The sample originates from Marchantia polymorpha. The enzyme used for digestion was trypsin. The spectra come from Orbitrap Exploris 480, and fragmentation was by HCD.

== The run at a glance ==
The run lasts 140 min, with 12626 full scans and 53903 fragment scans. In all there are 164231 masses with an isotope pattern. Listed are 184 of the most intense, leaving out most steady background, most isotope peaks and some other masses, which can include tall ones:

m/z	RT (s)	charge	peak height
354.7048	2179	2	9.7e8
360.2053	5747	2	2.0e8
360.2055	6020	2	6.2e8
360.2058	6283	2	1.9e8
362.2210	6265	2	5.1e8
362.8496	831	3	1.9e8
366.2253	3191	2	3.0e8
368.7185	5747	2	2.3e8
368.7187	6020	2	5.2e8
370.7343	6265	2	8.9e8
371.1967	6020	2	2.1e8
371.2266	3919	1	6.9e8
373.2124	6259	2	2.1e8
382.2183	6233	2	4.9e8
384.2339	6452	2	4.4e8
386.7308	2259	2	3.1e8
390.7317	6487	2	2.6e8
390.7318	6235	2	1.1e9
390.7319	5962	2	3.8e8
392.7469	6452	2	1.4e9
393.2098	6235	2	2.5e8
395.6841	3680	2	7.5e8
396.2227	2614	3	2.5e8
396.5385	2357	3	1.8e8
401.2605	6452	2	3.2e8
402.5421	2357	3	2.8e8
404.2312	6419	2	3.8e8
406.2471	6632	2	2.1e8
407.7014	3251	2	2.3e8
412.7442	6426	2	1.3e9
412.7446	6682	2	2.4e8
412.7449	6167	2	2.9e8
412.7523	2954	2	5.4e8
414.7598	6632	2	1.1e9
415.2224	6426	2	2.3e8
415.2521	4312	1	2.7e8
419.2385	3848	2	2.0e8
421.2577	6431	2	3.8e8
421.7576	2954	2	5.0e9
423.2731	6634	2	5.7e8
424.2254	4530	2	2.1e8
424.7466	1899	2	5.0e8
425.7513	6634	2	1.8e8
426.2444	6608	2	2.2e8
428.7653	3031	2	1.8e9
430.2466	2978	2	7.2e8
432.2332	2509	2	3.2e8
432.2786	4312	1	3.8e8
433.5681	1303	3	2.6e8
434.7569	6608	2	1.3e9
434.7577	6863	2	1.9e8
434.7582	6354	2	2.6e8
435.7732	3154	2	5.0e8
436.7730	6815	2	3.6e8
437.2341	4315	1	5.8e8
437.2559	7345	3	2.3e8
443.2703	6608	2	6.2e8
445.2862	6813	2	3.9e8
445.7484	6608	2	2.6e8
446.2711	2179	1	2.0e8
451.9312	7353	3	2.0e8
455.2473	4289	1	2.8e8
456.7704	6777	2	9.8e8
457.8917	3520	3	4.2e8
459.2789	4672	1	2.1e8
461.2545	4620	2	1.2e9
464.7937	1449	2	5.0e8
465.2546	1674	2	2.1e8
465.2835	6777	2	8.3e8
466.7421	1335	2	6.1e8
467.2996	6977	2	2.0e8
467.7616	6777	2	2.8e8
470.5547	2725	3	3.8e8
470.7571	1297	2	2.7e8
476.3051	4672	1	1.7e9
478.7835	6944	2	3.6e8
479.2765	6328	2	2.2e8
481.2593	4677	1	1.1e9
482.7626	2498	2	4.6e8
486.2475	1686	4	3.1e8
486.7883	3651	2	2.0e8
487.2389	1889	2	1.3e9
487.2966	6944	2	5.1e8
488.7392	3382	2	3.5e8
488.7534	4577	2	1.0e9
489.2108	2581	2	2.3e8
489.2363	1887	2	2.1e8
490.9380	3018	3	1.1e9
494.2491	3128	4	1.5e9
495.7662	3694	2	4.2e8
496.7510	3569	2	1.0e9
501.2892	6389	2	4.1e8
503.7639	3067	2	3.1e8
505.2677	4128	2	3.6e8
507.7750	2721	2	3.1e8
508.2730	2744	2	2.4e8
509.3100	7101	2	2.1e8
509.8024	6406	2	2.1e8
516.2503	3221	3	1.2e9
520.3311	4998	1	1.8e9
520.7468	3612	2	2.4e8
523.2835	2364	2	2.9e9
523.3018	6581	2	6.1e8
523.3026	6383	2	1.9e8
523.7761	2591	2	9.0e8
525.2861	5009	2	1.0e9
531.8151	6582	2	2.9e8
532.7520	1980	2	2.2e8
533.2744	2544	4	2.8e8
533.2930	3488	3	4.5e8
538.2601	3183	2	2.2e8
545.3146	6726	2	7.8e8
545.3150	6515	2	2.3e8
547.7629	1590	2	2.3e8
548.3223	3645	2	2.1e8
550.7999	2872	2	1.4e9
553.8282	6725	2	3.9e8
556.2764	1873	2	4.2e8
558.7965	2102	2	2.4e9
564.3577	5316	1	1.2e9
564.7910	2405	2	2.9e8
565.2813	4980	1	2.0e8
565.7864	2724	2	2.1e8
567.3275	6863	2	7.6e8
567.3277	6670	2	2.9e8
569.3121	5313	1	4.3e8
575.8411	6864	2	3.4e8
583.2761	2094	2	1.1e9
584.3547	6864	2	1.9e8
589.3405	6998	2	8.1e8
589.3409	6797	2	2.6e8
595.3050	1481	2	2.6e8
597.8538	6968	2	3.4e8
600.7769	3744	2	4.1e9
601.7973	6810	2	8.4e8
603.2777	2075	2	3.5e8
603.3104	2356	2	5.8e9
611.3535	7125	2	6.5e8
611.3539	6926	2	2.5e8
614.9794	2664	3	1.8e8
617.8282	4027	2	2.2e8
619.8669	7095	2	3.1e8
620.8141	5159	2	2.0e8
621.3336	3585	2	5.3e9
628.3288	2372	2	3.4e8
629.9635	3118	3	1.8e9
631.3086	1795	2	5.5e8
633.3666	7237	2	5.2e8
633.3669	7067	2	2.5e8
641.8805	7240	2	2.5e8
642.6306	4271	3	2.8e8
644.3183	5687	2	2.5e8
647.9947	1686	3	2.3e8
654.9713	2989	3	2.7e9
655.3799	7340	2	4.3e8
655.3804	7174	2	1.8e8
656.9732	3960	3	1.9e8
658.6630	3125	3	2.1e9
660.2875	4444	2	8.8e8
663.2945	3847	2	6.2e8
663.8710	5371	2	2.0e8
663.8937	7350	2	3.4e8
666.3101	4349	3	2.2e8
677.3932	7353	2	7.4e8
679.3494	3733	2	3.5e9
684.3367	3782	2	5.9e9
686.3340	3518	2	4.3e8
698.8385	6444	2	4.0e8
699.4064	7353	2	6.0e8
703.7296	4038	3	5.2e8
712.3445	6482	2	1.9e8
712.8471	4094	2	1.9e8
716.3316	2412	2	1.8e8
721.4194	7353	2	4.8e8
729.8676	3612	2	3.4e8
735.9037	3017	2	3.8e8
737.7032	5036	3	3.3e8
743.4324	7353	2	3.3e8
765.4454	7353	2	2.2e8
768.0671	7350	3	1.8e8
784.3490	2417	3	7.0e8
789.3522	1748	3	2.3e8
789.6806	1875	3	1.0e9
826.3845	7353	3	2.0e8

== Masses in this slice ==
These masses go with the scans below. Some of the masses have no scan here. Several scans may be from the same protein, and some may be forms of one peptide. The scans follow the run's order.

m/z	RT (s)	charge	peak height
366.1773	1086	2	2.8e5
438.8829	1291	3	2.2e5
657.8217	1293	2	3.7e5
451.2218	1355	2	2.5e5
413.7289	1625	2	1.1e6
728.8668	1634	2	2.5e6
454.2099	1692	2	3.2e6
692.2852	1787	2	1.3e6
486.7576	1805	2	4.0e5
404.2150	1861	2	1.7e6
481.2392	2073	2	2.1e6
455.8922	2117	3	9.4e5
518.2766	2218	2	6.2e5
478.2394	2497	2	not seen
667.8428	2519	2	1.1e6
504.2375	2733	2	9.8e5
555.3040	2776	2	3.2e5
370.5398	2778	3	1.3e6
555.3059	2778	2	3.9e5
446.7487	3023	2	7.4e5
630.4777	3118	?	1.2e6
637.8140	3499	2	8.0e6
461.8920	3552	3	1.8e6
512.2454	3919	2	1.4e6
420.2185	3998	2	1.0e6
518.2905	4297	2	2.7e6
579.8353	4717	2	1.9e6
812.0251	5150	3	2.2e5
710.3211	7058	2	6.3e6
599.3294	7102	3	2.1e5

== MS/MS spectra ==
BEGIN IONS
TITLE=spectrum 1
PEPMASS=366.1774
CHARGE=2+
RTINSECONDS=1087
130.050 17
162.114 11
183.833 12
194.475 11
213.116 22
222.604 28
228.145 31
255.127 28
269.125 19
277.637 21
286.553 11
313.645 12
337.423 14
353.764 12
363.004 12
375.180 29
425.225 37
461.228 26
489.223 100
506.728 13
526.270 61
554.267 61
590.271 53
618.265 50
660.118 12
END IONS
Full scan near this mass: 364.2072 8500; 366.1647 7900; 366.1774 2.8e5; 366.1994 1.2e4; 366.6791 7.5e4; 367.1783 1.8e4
Likeliest peptide: no reliable match

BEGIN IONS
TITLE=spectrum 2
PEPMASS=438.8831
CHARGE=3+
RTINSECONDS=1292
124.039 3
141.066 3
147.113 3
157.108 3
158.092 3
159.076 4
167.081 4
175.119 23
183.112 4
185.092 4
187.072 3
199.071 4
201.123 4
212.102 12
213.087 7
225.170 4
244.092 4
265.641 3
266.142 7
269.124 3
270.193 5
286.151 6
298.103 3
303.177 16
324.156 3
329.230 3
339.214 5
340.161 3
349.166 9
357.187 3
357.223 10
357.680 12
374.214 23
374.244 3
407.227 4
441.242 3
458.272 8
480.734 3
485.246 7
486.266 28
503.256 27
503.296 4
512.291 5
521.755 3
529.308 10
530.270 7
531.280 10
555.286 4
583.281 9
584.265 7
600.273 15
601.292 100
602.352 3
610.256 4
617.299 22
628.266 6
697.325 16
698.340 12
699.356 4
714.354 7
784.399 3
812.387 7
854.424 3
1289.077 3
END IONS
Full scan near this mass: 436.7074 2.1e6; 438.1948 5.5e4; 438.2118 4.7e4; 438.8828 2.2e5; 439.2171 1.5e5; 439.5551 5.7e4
Likeliest peptide: RLSEDPNEAQR (confidence 0.99)
From: 1,3-beta-glucan synthase (Mp_4g17120, A0AAF6BAR3)
Ions assigned: 157.108 y1-H2O, 158.092 y1-NH3, 175.119 y1, 183.112 internal LS-H2O, 185.092 internal DP-CO, 201.123 internal LS, 212.102 internal PN, 213.087 internal DP, 244.092 internal NE, 270.193 b2, 286.151 y2-NH3, 303.177 y2, 329.230 a3, 339.214 b3-H2O, 349.166 y6-NH3 2+, 357.187 y3-NH3, 357.223 b3, 357.680 y6 2+, 374.214 y3, 458.272 a4, 485.246 y4-H2O, 486.266 b4, 503.256 y4, 583.281 b5-H2O, 584.265 b5-NH3, 600.273 y5-NH3, 601.292 b5, 617.299 y5, 697.325 y6-NH3, 698.340 b6, 714.354 y6, 812.387 b7

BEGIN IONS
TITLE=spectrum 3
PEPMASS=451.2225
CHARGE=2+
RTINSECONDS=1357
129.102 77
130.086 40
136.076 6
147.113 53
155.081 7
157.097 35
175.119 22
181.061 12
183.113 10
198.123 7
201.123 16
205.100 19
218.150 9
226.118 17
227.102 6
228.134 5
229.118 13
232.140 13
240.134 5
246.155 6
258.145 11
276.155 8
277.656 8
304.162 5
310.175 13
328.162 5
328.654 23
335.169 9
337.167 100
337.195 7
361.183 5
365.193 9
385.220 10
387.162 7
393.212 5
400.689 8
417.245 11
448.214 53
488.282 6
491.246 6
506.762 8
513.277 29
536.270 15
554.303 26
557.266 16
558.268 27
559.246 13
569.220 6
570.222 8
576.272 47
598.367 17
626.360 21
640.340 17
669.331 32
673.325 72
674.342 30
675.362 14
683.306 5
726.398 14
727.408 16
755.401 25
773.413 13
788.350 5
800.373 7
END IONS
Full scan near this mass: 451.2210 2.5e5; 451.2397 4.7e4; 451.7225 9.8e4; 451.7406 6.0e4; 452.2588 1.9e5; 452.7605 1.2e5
Likeliest peptide: LDPQSEGR (confidence 0.99)
From: 1,3-beta-glucan synthase (Mp_4g17120, A0AAF6BAR3)
Ions assigned: 175.119 y1, 201.123 a2, 229.118 b2, 232.140 y2, 328.162 y6-H2O 2+, 328.654 y6-NH3 2+, 337.167 y6 2+, 361.183 y3, 448.214 y4, 559.246 y5-NH3, 576.272 y5, 673.325 y6, 788.350 y7
Another precursor seems to contribute: TMDHLER, charge 2, m/z 451.21; its peaks: 304.162 y2, 417.245 y3, 554.303 y4, 669.331 y5, 800.373 y6

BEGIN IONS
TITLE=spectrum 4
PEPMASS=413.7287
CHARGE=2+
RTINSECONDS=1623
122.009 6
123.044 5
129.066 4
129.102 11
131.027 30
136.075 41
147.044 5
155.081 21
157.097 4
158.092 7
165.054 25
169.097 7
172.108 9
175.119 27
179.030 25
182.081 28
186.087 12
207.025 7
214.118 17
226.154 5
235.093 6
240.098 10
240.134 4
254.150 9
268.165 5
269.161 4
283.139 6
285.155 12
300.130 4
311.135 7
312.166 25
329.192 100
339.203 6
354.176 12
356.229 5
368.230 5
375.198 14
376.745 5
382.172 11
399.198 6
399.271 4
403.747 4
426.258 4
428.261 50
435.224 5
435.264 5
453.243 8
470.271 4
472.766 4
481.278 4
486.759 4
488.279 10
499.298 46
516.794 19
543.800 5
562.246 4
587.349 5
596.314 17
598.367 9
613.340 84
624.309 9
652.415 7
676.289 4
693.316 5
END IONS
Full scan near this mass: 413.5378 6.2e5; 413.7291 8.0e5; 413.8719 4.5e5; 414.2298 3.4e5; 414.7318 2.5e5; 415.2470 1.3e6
Likeliest peptide: GGVNAVPGR (confidence 0.99)
From: 1,3-beta-glucan synthase (Mp_4g17120, A0AAF6BAR3)
Ions assigned: 129.102 internal GV-CO, 155.081 internal PG, 157.097 internal GV, 158.092 y1-NH3, 175.119 y1, 186.087 internal NA, 214.118 b3, 254.150 internal VPG, 268.165 internal AVP, 285.155 internal VNA, 311.135 b4-NH3, 312.166 y3-NH3, 329.192 y3, 382.172 b5-NH3, 399.198 b5, 428.261 y4, 499.298 y5, 596.314 y6-NH3, 613.340 y6

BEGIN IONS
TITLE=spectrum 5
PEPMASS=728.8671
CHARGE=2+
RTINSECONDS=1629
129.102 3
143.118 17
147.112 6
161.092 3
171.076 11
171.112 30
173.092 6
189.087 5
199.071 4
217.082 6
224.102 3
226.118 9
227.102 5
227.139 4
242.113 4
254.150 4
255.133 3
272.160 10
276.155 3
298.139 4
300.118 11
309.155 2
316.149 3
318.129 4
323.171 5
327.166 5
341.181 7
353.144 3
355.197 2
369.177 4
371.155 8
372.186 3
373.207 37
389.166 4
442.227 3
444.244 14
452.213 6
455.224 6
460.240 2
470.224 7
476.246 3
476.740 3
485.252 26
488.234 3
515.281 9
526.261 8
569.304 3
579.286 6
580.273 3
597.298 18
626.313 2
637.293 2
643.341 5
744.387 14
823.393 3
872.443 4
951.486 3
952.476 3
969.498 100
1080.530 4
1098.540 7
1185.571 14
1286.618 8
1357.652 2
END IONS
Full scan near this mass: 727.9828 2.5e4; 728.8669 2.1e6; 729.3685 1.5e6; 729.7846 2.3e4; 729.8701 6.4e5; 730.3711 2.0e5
Likeliest peptide: VATSEPQTQAAPEK (confidence 0.99)
From: Mg-protoporphyrin IX chelatase (AXG93_698s1030, A0A176VEP4)
Ions assigned: 129.102 y1-H2O, 143.118 a2, 147.112 y1, 161.092 internal TS-CO, 171.076 internal TS-H2O, 171.112 b2, 173.092 internal AT, 189.087 internal TS, 199.071 internal SE-H2O, 217.082 internal SE, 226.118 internal PQ, 227.102 internal EP, 254.150 b3-H2O, 272.160 b3, 276.155 y2, 298.139 internal APE, 300.118 internal TSE-H2O, 309.155 internal PQT-H2O, 318.129 internal TSE, 327.166 internal PQT, 341.181 b4-H2O, 355.197 y3-H2O, 369.177 internal AAPE, 372.186 internal TQAA, 373.207 y3, 389.166 internal ATSE, 444.244 y4, 455.224 internal PQTQ, 460.240 a5, 470.224 b5-H2O, 476.246 y9-H2O 2+, 476.740 y9-NH3 2+, 485.252 y9 2+, 488.234 b5, 515.281 y5, 526.261 internal PQTQA, 597.298 internal PQTQAA, 626.313 y6-NH3, 643.341 y6, 744.387 y7, 872.443 y8, 951.486 y9-H2O, 952.476 y9-NH3, 969.498 y9, 1080.530 y10-H2O, 1098.540 y10, 1185.571 y11, 1286.618 y12, 1357.652 y13

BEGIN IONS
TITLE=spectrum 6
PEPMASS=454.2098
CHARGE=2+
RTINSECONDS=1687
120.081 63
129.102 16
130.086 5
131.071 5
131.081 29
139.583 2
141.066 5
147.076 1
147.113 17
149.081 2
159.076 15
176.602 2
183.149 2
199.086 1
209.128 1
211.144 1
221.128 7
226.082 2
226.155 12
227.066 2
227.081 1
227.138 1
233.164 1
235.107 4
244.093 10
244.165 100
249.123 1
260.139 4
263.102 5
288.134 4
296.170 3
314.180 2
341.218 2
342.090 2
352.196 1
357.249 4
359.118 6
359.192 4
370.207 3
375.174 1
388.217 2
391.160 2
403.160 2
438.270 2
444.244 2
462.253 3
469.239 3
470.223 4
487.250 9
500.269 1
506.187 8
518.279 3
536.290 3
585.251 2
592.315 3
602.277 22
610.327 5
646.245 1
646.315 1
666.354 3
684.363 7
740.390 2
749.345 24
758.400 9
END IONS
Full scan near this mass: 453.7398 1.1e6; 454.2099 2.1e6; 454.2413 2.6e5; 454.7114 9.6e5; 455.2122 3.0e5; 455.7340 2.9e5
Likeliest peptide: GTFDQDPK (confidence 0.99)
From: Mg-protoporphyrin IX chelatase (AXG93_698s1030, A0A176VEP4)
Ions assigned: 120.081 Imm-F, 129.102 y1-H2O, 130.086 y1-NH3, 131.081 a2, 141.066 b2-H2O, 147.113 y1, 159.076 b2, 221.128 internal TF-CO, 226.155 y2-H2O, 227.138 y2-NH3, 235.107 internal FD-CO, 244.093 internal DQ, 244.165 y2, 249.123 internal TF, 263.102 internal FD, 288.134 b3-H2O, 359.118 internal DQD, 359.192 y3, 375.174 y6 2+, 391.160 internal FDQ, 403.160 b4-H2O, 469.239 y4-H2O, 470.223 y4-NH3, 487.250 y4, 506.187 internal FDQD, 585.251 y5-NH3, 602.277 y5, 646.245 b6-H2O, 749.345 y6

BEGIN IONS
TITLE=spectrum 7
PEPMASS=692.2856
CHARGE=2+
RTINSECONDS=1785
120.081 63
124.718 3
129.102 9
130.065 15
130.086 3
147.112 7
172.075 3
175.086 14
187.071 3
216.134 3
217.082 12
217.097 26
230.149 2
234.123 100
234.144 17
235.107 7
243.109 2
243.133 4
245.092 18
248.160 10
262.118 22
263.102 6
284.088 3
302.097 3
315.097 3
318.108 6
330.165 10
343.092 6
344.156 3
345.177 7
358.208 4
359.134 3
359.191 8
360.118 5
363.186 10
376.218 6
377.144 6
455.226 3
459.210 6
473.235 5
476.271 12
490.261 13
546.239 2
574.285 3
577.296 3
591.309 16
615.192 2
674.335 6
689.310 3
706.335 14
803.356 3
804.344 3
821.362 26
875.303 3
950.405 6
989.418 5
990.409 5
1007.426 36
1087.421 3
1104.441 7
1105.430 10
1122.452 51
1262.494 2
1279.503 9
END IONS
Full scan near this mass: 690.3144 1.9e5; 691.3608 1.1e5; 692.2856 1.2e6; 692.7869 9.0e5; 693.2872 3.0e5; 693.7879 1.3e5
Likeliest peptide: NFDGEDDTNQTK (confidence 0.99)
From: E3 UFM1-protein ligase 1 homolog (AXG93_4012s1090, A0A176VJP9)
Ions assigned: 120.081 Imm-F, 129.102 y1-H2O, 130.086 y1-NH3, 147.112 y1, 187.071 internal GE, 217.082 internal DT, 230.149 y2-H2O, 234.123 a2, 235.107 internal FD-CO, 243.109 internal NQ, 245.092 b2-NH3, 248.160 y2, 262.118 b2, 263.102 internal FD, 284.088 internal DGE-H2O, 302.097 internal DGE, 344.156 internal TNQ, 358.208 y3-H2O, 359.134 b3-H2O, 359.191 y3-NH3, 360.118 b3-NH3, 376.218 y3, 377.144 b3, 473.235 y4-NH3, 490.261 y4, 574.285 y5-NH3, 591.309 y5, 689.310 y6-NH3, 706.335 y6, 803.356 y7-H2O, 821.362 y7, 950.405 y8, 989.418 y9-H2O, 1007.426 y9, 1104.441 y10-H2O, 1105.430 y10-NH3, 1122.452 y10

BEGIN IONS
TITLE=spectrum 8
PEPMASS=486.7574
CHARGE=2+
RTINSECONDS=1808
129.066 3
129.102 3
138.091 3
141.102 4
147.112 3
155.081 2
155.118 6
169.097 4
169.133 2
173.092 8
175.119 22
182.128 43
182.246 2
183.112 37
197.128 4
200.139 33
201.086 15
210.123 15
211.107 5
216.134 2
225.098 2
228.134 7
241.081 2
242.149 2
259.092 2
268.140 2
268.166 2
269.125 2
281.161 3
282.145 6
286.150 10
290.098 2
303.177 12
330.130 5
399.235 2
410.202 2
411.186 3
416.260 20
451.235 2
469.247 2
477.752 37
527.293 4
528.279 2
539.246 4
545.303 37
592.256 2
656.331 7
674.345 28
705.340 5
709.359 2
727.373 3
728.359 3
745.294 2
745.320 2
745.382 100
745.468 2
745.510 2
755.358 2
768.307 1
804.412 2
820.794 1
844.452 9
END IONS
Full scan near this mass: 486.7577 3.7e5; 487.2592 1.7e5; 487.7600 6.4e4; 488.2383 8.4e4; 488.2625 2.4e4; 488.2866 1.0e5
Likeliest peptide: QVAEEIQR (confidence 0.99)
From: 1,3-beta-glucan synthase (Mp_4g17120, A0AAF6BAR3)
Ions assigned: 173.092 internal AE-CO, 175.119 y1, 200.139 a2, 201.086 internal AE, 210.123 b2-H2O, 211.107 b2-NH3, 228.134 b2, 241.081 internal EE-H2O, 242.149 internal IQ, 259.092 internal EE, 281.161 b3-H2O, 282.145 b3-NH3, 286.150 y2-NH3, 303.177 y2, 330.130 internal AEE, 399.235 y3-NH3, 410.202 b4-H2O, 411.186 b4-NH3, 416.260 y3, 477.752 precursor-H2O 2+, 527.293 y4-H2O, 528.279 y4-NH3, 539.246 b5-H2O, 545.303 y4, 656.331 y5-H2O, 674.345 y5, 727.373 y6-H2O, 728.359 y6-NH3, 745.382 y6, 844.452 y7

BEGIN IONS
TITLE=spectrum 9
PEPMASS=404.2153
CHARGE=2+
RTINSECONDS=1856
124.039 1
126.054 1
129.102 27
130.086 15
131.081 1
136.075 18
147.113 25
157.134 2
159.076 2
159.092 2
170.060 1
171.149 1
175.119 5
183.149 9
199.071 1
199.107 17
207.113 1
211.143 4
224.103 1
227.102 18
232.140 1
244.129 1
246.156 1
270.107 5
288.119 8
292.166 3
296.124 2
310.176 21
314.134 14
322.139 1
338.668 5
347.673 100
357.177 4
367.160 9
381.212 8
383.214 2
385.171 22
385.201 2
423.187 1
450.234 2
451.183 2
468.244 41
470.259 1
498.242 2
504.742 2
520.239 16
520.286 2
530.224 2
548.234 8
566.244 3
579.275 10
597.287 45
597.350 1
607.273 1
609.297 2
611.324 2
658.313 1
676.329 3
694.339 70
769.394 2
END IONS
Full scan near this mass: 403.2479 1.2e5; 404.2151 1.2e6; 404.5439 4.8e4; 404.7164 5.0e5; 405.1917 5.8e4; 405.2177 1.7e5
Likeliest peptide: LPESAYK (confidence 0.99)
From: 1,3-beta-glucan synthase (Mp_4g17120, A0AAF6BAR3)
Ions assigned: 129.102 y1-H2O, 130.086 y1-NH3, 131.081 internal SA-CO, 136.075 Imm-Y, 147.113 y1, 159.076 internal SA, 183.149 a2, 199.107 internal PE-CO, 211.143 b2, 227.102 internal PE, 270.107 internal ESA-H2O, 288.119 internal ESA, 292.166 y2-H2O, 296.124 internal PES-H2O, 310.176 y2, 314.134 internal PES, 322.139 internal SAY, 338.668 y6-H2O 2+, 347.673 y6 2+, 381.212 y3, 385.171 internal PESA, 450.234 y4-H2O, 451.183 internal ESAY, 468.244 y4, 548.234 internal PESAY, 579.275 y5-H2O, 597.287 y5, 676.329 y6-H2O, 694.339 y6

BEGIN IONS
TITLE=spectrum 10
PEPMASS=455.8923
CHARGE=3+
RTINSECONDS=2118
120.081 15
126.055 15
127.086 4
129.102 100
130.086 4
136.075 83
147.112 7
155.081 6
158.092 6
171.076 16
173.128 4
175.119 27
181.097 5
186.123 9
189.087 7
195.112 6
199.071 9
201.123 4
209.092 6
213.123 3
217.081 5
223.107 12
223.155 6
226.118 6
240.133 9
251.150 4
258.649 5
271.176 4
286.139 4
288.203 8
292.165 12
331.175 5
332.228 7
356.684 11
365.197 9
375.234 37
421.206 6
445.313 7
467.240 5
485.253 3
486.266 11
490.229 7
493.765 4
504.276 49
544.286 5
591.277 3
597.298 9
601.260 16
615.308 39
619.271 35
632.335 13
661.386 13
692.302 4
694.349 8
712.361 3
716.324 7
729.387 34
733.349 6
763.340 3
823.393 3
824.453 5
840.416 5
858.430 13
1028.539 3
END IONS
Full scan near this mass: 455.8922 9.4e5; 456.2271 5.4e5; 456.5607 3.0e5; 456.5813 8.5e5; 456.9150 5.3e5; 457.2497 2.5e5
Likeliest peptide: ESYKEPQESLR (confidence 0.99)
From: Mg-protoporphyrin IX chelatase (AXG93_698s1030, A0A176VEP4)
Ions assigned: 136.075 Imm-Y, 158.092 y1-NH3, 173.128 internal SL-CO, 175.119 y1, 189.087 a2, 199.071 b2-H2O, 201.123 internal SL, 217.081 b2, 226.118 internal PQ, 271.176 y2-NH3, 288.203 y2, 292.165 internal YK, 356.684 y6-NH3 2+, 365.197 y6 2+, 375.234 y3, 421.206 y7-NH3 2+, 485.253 y8-NH3 2+, 486.266 y4-H2O, 490.229 b4-H2O, 493.765 y8 2+, 504.276 y4, 615.308 y5-NH3, 619.271 b5-H2O, 632.335 y5, 712.361 y6-NH3, 716.324 b6-H2O, 729.387 y6, 840.416 y7-H2O, 858.430 y7
Another precursor seems to contribute: GKGPGFYSEIGKK, charge 3, m/z 456.58; its peaks: 147.112 y1, 186.123 b2, 332.228 y3, 445.313 y4, 544.286 b6, 661.386 y6, 824.453 y7, 1028.539 y9

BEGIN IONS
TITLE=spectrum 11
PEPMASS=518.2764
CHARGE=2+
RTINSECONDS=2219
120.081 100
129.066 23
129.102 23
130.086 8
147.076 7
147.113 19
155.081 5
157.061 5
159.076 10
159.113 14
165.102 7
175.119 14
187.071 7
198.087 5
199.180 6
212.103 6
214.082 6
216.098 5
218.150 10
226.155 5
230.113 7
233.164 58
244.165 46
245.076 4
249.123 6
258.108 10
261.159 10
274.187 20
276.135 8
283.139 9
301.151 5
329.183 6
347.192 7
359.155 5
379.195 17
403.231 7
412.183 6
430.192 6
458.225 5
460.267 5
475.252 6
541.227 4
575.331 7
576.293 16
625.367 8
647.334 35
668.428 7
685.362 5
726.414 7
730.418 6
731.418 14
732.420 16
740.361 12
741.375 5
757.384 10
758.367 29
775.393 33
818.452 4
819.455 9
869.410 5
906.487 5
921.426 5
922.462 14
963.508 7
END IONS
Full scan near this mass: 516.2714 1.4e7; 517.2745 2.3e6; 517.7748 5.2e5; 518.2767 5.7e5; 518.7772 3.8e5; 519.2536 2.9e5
Likeliest peptide: LFQATQEAK (confidence 0.99)
From: E3 UFM1-protein ligase 1 homolog (AXG93_4012s1090, A0A176VJP9)
Ions assigned: 120.081 Imm-F, 129.102 y1-H2O, 130.086 y1-NH3, 147.113 y1, 212.103 internal TQ-H2O, 218.150 y2, 230.113 internal TQ, 233.164 a2, 258.108 internal QE, 261.159 b2, 276.135 internal FQ, 283.139 internal QAT-H2O, 301.151 internal QAT, 329.183 y3-H2O, 347.192 y3, 359.155 internal TQE, 379.195 y7-H2O 2+, 430.192 internal ATQE, 458.225 y4-NH3, 475.252 y4, 576.293 y5, 647.334 y6, 757.384 y7-H2O, 758.367 y7-NH3, 775.393 y7, 922.462 y8

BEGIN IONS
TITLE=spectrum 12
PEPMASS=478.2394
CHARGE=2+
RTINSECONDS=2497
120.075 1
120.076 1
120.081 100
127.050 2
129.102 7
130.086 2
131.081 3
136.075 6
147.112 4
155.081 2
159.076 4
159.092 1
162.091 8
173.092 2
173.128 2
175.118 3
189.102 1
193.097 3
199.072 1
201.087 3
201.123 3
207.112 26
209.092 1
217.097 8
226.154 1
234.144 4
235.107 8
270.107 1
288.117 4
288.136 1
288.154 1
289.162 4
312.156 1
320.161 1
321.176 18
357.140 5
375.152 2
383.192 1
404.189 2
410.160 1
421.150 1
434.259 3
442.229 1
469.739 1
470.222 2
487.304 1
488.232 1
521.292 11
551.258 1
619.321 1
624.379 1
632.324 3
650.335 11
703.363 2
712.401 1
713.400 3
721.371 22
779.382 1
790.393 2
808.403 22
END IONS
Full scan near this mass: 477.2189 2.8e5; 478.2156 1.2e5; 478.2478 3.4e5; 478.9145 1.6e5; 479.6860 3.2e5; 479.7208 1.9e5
Likeliest peptide: FSAESISSK (confidence 0.99)
From: non-specific serine/threonine protein kinase (AXG93_464s1110, A0A176WQH4)
Ions assigned: 120.081 Imm-F, 129.102 y1-H2O, 130.086 y1-NH3, 131.081 internal SA-CO, 147.112 y1, 159.076 internal SA, 173.092 internal AE-CO, 173.128 internal SI-CO, 201.087 internal AE, 201.123 internal SI, 207.112 a2, 217.097 b2-H2O, 234.144 y2, 235.107 b2, 270.107 internal SAE-H2O, 288.117 internal SAE, 288.136 b3-H2O, 288.154 internal SIS, 321.176 y3, 375.152 internal SAES, 434.259 y4, 521.292 y5, 632.324 y6-H2O, 650.335 y6, 703.363 y7-H2O, 721.371 y7, 790.393 y8-H2O, 808.403 y8

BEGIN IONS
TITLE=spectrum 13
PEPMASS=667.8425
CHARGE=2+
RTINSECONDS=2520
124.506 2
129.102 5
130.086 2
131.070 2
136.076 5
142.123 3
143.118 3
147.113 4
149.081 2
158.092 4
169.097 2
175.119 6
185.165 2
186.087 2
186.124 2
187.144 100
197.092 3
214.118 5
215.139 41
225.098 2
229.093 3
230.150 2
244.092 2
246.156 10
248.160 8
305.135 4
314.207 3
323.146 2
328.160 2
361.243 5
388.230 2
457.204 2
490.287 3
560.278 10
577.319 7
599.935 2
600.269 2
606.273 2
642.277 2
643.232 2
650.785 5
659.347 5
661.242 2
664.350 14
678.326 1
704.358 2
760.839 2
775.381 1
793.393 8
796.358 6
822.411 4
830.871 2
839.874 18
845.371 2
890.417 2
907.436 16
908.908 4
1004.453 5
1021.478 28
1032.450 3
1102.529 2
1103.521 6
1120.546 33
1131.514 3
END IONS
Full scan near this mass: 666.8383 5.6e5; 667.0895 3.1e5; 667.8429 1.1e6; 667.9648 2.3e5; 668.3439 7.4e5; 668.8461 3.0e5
Likeliest peptide: TIVNNESSEITK (confidence 0.99)
From: GST C-terminal domain-containing protein (AXG93_369s1470, A0A176VTV8)
Ions assigned: 129.102 y1-H2O, 130.086 y1-NH3, 147.113 y1, 186.124 internal VN-CO, 187.144 a2, 214.118 internal VN, 215.139 b2, 229.093 internal NN, 230.150 y2-H2O, 244.092 internal NE, 248.160 y2, 314.207 b3, 328.160 internal VNN, 361.243 y3, 457.204 internal VNNE, 490.287 y4, 577.319 y5, 664.350 y6, 775.381 y7-H2O, 793.393 y7, 890.417 y8-NH3, 907.436 y8, 1004.453 y9-NH3, 1021.478 y9, 1102.529 y10-H2O, 1103.521 y10-NH3, 1120.546 y10

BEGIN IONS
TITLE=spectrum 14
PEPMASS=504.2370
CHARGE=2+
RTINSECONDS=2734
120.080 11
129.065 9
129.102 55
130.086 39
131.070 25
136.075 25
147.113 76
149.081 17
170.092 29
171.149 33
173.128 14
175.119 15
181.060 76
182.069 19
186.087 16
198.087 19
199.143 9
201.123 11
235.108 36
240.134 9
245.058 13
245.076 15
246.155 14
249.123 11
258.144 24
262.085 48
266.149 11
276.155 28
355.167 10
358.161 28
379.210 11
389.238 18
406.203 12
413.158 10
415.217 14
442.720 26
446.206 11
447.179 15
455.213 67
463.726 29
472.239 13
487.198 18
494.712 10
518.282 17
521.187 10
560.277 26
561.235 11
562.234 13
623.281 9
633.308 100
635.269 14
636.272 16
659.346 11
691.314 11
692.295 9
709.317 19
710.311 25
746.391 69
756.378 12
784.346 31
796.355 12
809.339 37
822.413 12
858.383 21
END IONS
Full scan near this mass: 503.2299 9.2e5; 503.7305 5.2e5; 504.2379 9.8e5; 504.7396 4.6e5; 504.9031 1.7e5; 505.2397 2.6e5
Likeliest peptide: NM[Oxidation]IDELEK (confidence 0.99)
From: 1,3-beta-glucan synthase (Mp_4g17120, A0AAF6BAR3)
Ions assigned: 129.102 y1-H2O, 130.086 y1-NH3, 147.113 y1, 198.087 b2-CH4SO, 245.058 b2-NH3, 258.144 y2-H2O, 262.085 b2, 276.155 y2, 358.161 internal IDE, 389.238 y3, 472.239 precursor-CH4SO 2+, 518.282 y4, 633.308 y5, 746.391 y6

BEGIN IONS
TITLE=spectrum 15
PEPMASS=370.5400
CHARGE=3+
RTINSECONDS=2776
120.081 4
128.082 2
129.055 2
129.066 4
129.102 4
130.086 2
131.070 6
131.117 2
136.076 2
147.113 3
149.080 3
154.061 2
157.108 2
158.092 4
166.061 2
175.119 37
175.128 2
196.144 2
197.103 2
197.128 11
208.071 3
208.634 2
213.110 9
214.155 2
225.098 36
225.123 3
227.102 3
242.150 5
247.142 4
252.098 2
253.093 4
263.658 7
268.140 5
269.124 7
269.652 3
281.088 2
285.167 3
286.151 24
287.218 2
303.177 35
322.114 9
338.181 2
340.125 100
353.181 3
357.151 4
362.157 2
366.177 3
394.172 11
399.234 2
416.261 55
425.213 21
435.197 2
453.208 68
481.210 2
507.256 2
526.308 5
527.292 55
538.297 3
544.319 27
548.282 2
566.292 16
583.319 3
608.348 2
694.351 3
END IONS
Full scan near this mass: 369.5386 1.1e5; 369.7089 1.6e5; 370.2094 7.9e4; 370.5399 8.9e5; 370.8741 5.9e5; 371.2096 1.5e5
Likeliest peptide: SHDILQIQR (confidence 0.99)
From: 1,3-beta-glucan synthase (Mp_4g17120, A0AAF6BAR3)
Ions assigned: 157.108 y1-H2O, 158.092 y1-NH3, 175.119 y1, 197.103 a2, 208.634 y3 2+, 214.155 internal LQ-CO, 225.098 b2, 242.150 internal LQ, 253.093 internal HD, 285.167 y2-H2O, 286.151 y2-NH3, 303.177 y2, 322.114 b3-H2O, 340.125 b3, 366.177 internal HDI, 399.234 y3-NH3, 416.261 y3, 425.213 a4, 435.197 b4-H2O, 453.208 b4, 526.308 y4-H2O, 527.292 y4-NH3, 538.297 a5, 544.319 y4, 548.282 b5-H2O, 566.292 b5, 694.351 b6

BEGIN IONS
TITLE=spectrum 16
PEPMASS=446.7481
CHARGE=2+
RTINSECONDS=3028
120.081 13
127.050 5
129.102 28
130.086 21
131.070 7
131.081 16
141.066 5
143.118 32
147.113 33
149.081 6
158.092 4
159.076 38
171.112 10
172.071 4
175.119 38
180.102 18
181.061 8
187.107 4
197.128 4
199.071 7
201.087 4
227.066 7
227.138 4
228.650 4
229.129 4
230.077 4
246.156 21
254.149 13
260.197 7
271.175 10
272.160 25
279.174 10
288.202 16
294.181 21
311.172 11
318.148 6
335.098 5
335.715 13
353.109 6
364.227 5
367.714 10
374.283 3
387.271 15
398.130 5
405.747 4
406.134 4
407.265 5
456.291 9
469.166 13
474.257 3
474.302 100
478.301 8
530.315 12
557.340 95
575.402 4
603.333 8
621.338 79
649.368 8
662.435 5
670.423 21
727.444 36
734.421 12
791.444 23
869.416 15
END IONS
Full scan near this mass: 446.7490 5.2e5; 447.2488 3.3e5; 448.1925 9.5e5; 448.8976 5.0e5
Likeliest peptide: TGLM[Oxidation]SVIR (confidence 0.99)
From: 1,3-beta-glucan synthase (Mp_4g17120, A0AAF6BAR3)
Ions assigned: 131.081 a2, 141.066 b2-H2O, 143.118 internal GL-CO, 158.092 y1-NH3, 159.076 b2, 171.112 internal GL, 175.119 y1, 187.107 internal SV, 228.650 y4-H2O 2+, 254.149 b3-H2O, 271.175 y2-NH3, 272.160 b3, 279.174 y5-CH4SO 2+, 288.202 y2, 311.172 y5 2+, 318.148 internal GLM[Oxidation], 335.715 y6-CH4SO 2+, 367.714 y6 2+, 387.271 y3, 456.291 y4-H2O, 474.302 y4, 557.340 y5-CH4SO, 603.333 y5-H2O, 621.338 y5, 670.423 y6-CH4SO, 727.444 y7-CH4SO, 734.421 y6, 791.444 y7

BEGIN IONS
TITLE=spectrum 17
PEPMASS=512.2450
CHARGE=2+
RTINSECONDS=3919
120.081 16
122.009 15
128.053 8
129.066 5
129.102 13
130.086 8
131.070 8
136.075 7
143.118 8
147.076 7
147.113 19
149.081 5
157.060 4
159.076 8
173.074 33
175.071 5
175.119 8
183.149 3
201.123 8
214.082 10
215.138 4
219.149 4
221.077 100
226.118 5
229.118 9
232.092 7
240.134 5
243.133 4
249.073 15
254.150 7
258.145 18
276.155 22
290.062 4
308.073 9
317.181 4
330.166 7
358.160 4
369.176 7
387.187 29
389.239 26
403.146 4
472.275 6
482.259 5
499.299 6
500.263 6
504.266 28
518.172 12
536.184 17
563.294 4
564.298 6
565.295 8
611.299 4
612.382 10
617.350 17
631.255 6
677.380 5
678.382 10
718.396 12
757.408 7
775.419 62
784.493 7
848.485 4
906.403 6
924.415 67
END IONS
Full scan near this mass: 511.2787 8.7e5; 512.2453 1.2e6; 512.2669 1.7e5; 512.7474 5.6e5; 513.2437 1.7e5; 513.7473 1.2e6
Likeliest peptide: VC[Methylthio]GTIDIEK (confidence 0.99)
From: Mg-protoporphyrin IX chelatase (AXG93_698s1030, A0A176VEP4)
Ions assigned: 129.102 y1-H2O, 130.086 y1-NH3, 147.113 y1, 159.076 internal GT, 201.123 internal ID-CO, 215.138 internal TI, 221.077 a2, 229.118 internal ID, 243.133 internal IE, 249.073 b2, 258.145 y2-H2O, 276.155 y2, 290.062 internal C[Methylthio]GT-H2O, 308.073 internal C[Methylthio]GT, 330.166 internal TID, 358.160 internal DIE, 387.187 internal GTID, 389.239 y3, 504.266 y4, 617.350 y5, 718.396 y6, 757.408 y7-H2O, 775.419 y7, 906.403 y8-H2O, 924.415 y8

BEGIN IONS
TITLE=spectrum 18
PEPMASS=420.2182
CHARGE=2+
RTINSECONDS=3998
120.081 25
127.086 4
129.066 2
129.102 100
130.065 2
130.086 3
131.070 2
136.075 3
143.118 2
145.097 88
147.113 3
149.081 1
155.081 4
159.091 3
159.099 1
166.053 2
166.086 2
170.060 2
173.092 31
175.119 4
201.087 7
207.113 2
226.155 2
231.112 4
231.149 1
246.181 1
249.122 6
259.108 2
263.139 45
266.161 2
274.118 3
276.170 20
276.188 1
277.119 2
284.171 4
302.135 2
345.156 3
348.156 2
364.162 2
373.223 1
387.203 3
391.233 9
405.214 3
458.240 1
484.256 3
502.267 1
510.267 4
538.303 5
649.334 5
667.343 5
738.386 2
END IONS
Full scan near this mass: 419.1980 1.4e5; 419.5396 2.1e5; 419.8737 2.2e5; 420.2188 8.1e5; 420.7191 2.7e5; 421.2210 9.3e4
Likeliest peptide: TAEFKPF (confidence 0.99)
From: 1,3-beta-glucan synthase (Mp_4g17120, A0AAF6BAR3)
Ions assigned: 120.081 Imm-F, 145.097 a2, 155.081 b2-H2O, 166.086 y1, 173.092 b2, 201.087 internal AE, 226.155 internal KP, 249.122 internal EF-CO, 259.108 internal EF-H2O, 263.139 y2, 276.170 internal FK, 277.119 internal EF, 302.135 b3, 348.156 internal AEF, 373.223 y3-H2O, 387.203 internal EFK-H2O, 391.233 y3, 405.214 internal EFK, 502.267 internal EFKP, 538.303 y4, 649.334 y5-H2O, 667.343 y5, 738.386 y6

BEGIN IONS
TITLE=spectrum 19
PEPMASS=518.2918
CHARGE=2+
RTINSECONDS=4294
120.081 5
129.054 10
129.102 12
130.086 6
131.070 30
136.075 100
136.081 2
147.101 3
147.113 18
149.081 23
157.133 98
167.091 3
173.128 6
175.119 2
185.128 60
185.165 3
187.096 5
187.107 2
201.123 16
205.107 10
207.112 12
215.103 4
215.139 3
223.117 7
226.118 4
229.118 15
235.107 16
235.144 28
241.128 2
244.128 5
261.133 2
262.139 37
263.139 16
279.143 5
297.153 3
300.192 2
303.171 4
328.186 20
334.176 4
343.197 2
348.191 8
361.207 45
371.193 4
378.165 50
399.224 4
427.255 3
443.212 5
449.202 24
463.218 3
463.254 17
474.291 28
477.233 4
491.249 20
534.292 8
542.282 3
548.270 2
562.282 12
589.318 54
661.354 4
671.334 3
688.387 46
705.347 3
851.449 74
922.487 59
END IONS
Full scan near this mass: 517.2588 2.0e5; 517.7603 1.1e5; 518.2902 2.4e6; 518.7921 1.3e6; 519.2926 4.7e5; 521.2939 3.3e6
Likeliest peptide: IAYVDIVDK (confidence 0.90)
From: 1,3-beta-glucan synthase (Mp_4g17120, A0AAF6BAR3)
Ions assigned: 129.102 y1-H2O, 130.086 y1-NH3, 136.075 Imm-Y, 147.113 y1, 157.133 a2, 185.128 b2, 187.107 internal VD-CO, 201.123 internal DI-CO, 207.112 internal AY-CO, 215.103 internal VD, 229.118 internal DI, 235.107 internal AY, 235.144 internal YV-CO, 244.128 y2-H2O, 262.139 y2, 263.139 internal YV, 328.186 internal VDI, 334.176 internal AYV, 343.197 y3-H2O, 348.191 b3, 361.207 y3, 378.165 internal YVD, 427.255 internal VDIV, 443.212 internal DIVD, 449.202 internal AYVD, 474.291 y4, 491.249 internal YVDI, 534.292 a5, 562.282 b5, 589.318 y5, 688.387 y6, 851.449 y7, 922.487 y8

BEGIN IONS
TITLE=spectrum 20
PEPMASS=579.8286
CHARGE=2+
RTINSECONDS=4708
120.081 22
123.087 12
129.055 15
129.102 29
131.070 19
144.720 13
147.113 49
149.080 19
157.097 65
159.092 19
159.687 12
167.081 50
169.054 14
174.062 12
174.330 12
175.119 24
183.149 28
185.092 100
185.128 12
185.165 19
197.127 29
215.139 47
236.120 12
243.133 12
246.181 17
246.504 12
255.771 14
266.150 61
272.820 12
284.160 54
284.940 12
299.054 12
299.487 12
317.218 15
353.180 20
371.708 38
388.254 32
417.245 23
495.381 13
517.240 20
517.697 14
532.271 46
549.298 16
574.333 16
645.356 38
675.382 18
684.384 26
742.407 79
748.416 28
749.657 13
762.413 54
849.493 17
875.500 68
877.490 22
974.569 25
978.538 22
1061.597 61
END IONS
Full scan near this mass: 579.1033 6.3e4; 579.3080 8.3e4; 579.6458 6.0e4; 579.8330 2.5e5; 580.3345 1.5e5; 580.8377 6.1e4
Likeliest peptide: PSVISTWAAVK (confidence 0.99)
From: E3 UFM1-protein ligase 1 homolog (AXG93_4012s1090, A0A176VJP9)
Ions assigned: 129.102 y1-H2O, 147.113 y1, 157.097 a2, 159.092 Imm-W, 167.081 b2-H2O, 185.092 b2, 246.181 y2, 266.150 b3-H2O, 284.160 b3, 317.218 y3, 388.254 y4, 574.333 y5, 675.382 y6, 762.413 y7, 875.500 y8, 974.569 y9, 1061.597 y10

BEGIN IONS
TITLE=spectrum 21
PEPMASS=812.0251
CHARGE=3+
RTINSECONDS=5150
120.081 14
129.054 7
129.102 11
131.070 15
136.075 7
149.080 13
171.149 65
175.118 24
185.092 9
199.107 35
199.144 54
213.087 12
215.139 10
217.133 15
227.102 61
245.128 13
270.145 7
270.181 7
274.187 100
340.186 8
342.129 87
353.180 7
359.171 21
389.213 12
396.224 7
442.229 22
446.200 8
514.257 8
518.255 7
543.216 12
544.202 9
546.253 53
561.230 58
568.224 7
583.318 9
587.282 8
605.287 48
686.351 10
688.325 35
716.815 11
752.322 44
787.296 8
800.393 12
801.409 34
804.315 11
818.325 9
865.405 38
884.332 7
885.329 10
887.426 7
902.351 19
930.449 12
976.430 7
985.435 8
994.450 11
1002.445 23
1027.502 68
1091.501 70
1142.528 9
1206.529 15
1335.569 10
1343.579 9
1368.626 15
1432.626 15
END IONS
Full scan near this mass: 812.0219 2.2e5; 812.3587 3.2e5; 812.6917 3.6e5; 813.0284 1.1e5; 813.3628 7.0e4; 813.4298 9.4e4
Likeliest peptide: VVAGDPFNSDPEDPELM[Oxidation]SEDVR (confidence 0.99)
From: Mg-protoporphyrin IX chelatase (AXG93_698s1030, A0A176VEP4)
Ions assigned: 120.081 Imm-F, 171.149 a2, 175.118 y1, 185.092 internal DP-CO, 199.107 internal PE-CO, 199.144 b2, 213.087 internal DP, 217.133 internal PF-CO, 227.102 internal PE, 245.128 internal PF, 270.181 b3, 274.187 y2, 340.186 internal PEL, 342.129 internal DPE, 359.171 internal PFN, 389.213 y3, 442.229 b5, 446.200 internal PFNS, 514.257 y9-CH4SO 2+, 518.255 y4, 546.253 y9 2+, 561.230 internal PFNSD, 568.224 internal PEDPE, 587.282 y5-H2O, 605.287 y5, 686.351 b7, 688.325 y6-CH4SO, 716.815 y12 2+, 752.322 y6, 800.393 b8, 801.409 y7-CH4SO, 865.405 y7, 887.426 b9, 930.449 y8-CH4SO, 976.430 y8-H2O, 994.450 y8, 1002.445 b10, 1027.502 y9-CH4SO, 1091.501 y9, 1142.528 y10-CH4SO, 1206.529 y10, 1335.569 y11, 1343.579 b13, 1368.626 y12-CH4SO, 1432.626 y12

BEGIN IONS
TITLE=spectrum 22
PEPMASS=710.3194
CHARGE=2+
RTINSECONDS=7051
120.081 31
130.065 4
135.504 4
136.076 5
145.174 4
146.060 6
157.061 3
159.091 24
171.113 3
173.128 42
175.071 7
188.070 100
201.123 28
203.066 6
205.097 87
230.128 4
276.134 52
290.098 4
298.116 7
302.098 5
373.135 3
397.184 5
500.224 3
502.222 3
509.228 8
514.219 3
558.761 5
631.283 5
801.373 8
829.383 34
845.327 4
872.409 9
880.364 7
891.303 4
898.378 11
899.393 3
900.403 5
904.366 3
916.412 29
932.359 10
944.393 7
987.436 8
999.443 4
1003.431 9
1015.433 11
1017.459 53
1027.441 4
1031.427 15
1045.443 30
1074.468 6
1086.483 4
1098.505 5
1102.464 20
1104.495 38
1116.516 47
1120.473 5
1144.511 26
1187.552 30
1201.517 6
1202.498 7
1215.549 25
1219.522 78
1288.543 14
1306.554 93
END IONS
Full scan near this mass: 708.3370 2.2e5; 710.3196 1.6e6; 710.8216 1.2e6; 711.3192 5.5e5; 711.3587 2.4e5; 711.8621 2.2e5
Likeliest peptide: unassigned

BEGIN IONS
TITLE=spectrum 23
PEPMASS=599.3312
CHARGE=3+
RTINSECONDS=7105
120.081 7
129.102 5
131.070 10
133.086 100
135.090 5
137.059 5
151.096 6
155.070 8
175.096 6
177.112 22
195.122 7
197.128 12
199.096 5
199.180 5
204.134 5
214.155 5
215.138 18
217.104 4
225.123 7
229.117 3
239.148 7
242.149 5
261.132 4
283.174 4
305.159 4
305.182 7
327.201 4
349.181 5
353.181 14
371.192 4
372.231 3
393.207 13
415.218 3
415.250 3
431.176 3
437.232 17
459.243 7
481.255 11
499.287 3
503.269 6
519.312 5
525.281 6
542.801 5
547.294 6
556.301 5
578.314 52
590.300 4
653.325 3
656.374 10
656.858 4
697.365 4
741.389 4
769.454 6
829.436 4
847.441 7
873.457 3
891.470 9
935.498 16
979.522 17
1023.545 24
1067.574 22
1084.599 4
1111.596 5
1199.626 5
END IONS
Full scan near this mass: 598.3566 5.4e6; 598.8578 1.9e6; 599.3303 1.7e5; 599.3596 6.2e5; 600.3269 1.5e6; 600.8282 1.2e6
Likeliest peptide: ELQLLDSDLLHTITGK (confidence 0.99)
From: E3 UFM1-protein ligase 1 homolog (AXG93_4012s1090, A0A176VJP9)
Ions assigned: 129.102 y1-H2O, 204.134 y2, 215.138 a2, 225.123 b2-H2O, 305.182 y3, 353.181 b3-H2O, 371.192 b3, 499.287 y9 2+, 519.312 y5, 542.801 y10 2+, 656.374 y6, 656.858 y12 2+, 769.454 y7, 1067.574 y10-NH3, 1084.599 y10, 1199.626 y11

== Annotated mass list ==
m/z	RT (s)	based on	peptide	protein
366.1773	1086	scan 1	unknown	-
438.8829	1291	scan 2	RLSEDPNEAQR	1,3-beta-glucan synthase (A0AAF6BAR3)
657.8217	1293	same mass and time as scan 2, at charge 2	RLSEDPNEAQR	1,3-beta-glucan synthase (A0AAF6BAR3)
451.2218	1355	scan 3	LDPQSEGR	1,3-beta-glucan synthase (A0AAF6BAR3)
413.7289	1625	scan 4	GGVNAVPGR	1,3-beta-glucan synthase (A0AAF6BAR3)
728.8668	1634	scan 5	VATSEPQTQAAPEK	Mg-protoporphyrin IX chelatase (A0A176VEP4)
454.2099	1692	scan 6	GTFDQDPK	Mg-protoporphyrin IX chelatase (A0A176VEP4)
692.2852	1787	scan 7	NFDGEDDTNQTK	E3 UFM1-protein ligase 1 homolog (A0A176VJP9)
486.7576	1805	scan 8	QVAEEIQR	1,3-beta-glucan synthase (A0AAF6BAR3)
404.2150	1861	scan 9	LPESAYK	1,3-beta-glucan synthase (A0AAF6BAR3)
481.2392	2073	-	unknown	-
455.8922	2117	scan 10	ESYKEPQESLR	Mg-protoporphyrin IX chelatase (A0A176VEP4)
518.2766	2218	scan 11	LFQATQEAK	E3 UFM1-protein ligase 1 homolog (A0A176VJP9)
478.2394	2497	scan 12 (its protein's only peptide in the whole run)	FSAESISSK	non-specific serine/threonine protein kinase (A0A176WQH4) (rests on one peptide)
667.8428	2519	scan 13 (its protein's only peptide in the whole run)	TIVNNESSEITK	GST C-terminal domain-containing protein (A0A176VTV8) (rests on one peptide)
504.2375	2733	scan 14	NM[Oxidation]IDELEK	1,3-beta-glucan synthase (A0AAF6BAR3)
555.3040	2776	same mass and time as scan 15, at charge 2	SHDILQIQR	1,3-beta-glucan synthase (A0AAF6BAR3)
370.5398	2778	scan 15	SHDILQIQR	1,3-beta-glucan synthase (A0AAF6BAR3)
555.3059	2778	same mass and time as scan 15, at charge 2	SHDILQIQR	1,3-beta-glucan synthase (A0AAF6BAR3)
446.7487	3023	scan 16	TGLM[Oxidation]SVIR	1,3-beta-glucan synthase (A0AAF6BAR3)
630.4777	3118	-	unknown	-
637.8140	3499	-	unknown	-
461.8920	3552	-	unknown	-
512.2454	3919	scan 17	VC[Methylthio]GTIDIEK	Mg-protoporphyrin IX chelatase (A0A176VEP4)
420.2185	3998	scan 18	TAEFKPF	1,3-beta-glucan synthase (A0AAF6BAR3)
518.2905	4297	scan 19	IAYVDIVDK	1,3-beta-glucan synthase (A0AAF6BAR3)
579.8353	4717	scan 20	PSVISTWAAVK	E3 UFM1-protein ligase 1 homolog (A0A176VJP9)
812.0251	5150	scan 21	VVAGDPFNSDPEDPELM[Oxidation]SEDVR	Mg-protoporphyrin IX chelatase (A0A176VEP4)
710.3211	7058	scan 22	unknown	-
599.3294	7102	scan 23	ELQLLDSDLLHTITGK	E3 UFM1-protein ligase 1 homolog (A0A176VJP9)

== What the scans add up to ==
- Scans 2, 3, 4, 8, 9, 14, 15, 16, 18 and 19: 10 peptides of 1,3-beta-glucan synthase (Mp_4g17120, A0AAF6BAR3). These scans cover residues 62-69, 89-96, 103-110, 124-132, 141-148, 156-166, 216-222, 258-264, 481-489 and 1252-1260 of its 1930 residues.
- Scans 5, 6, 10, 17 and 21: 5 peptides of Mg-protoporphyrin IX chelatase (AXG93_698s1030, A0A176VEP4). These scans cover residues 71-84, 148-169, 199-207, 313-320 and 324-334 of its 438 residues.
- Scans 7, 11, 20 and 23: 4 peptides of E3 UFM1-protein ligase 1 homolog (AXG93_4012s1090, A0A176VJP9). These scans cover residues 11-19, 38-53, 428-439 and 550-560 of its 836 residues.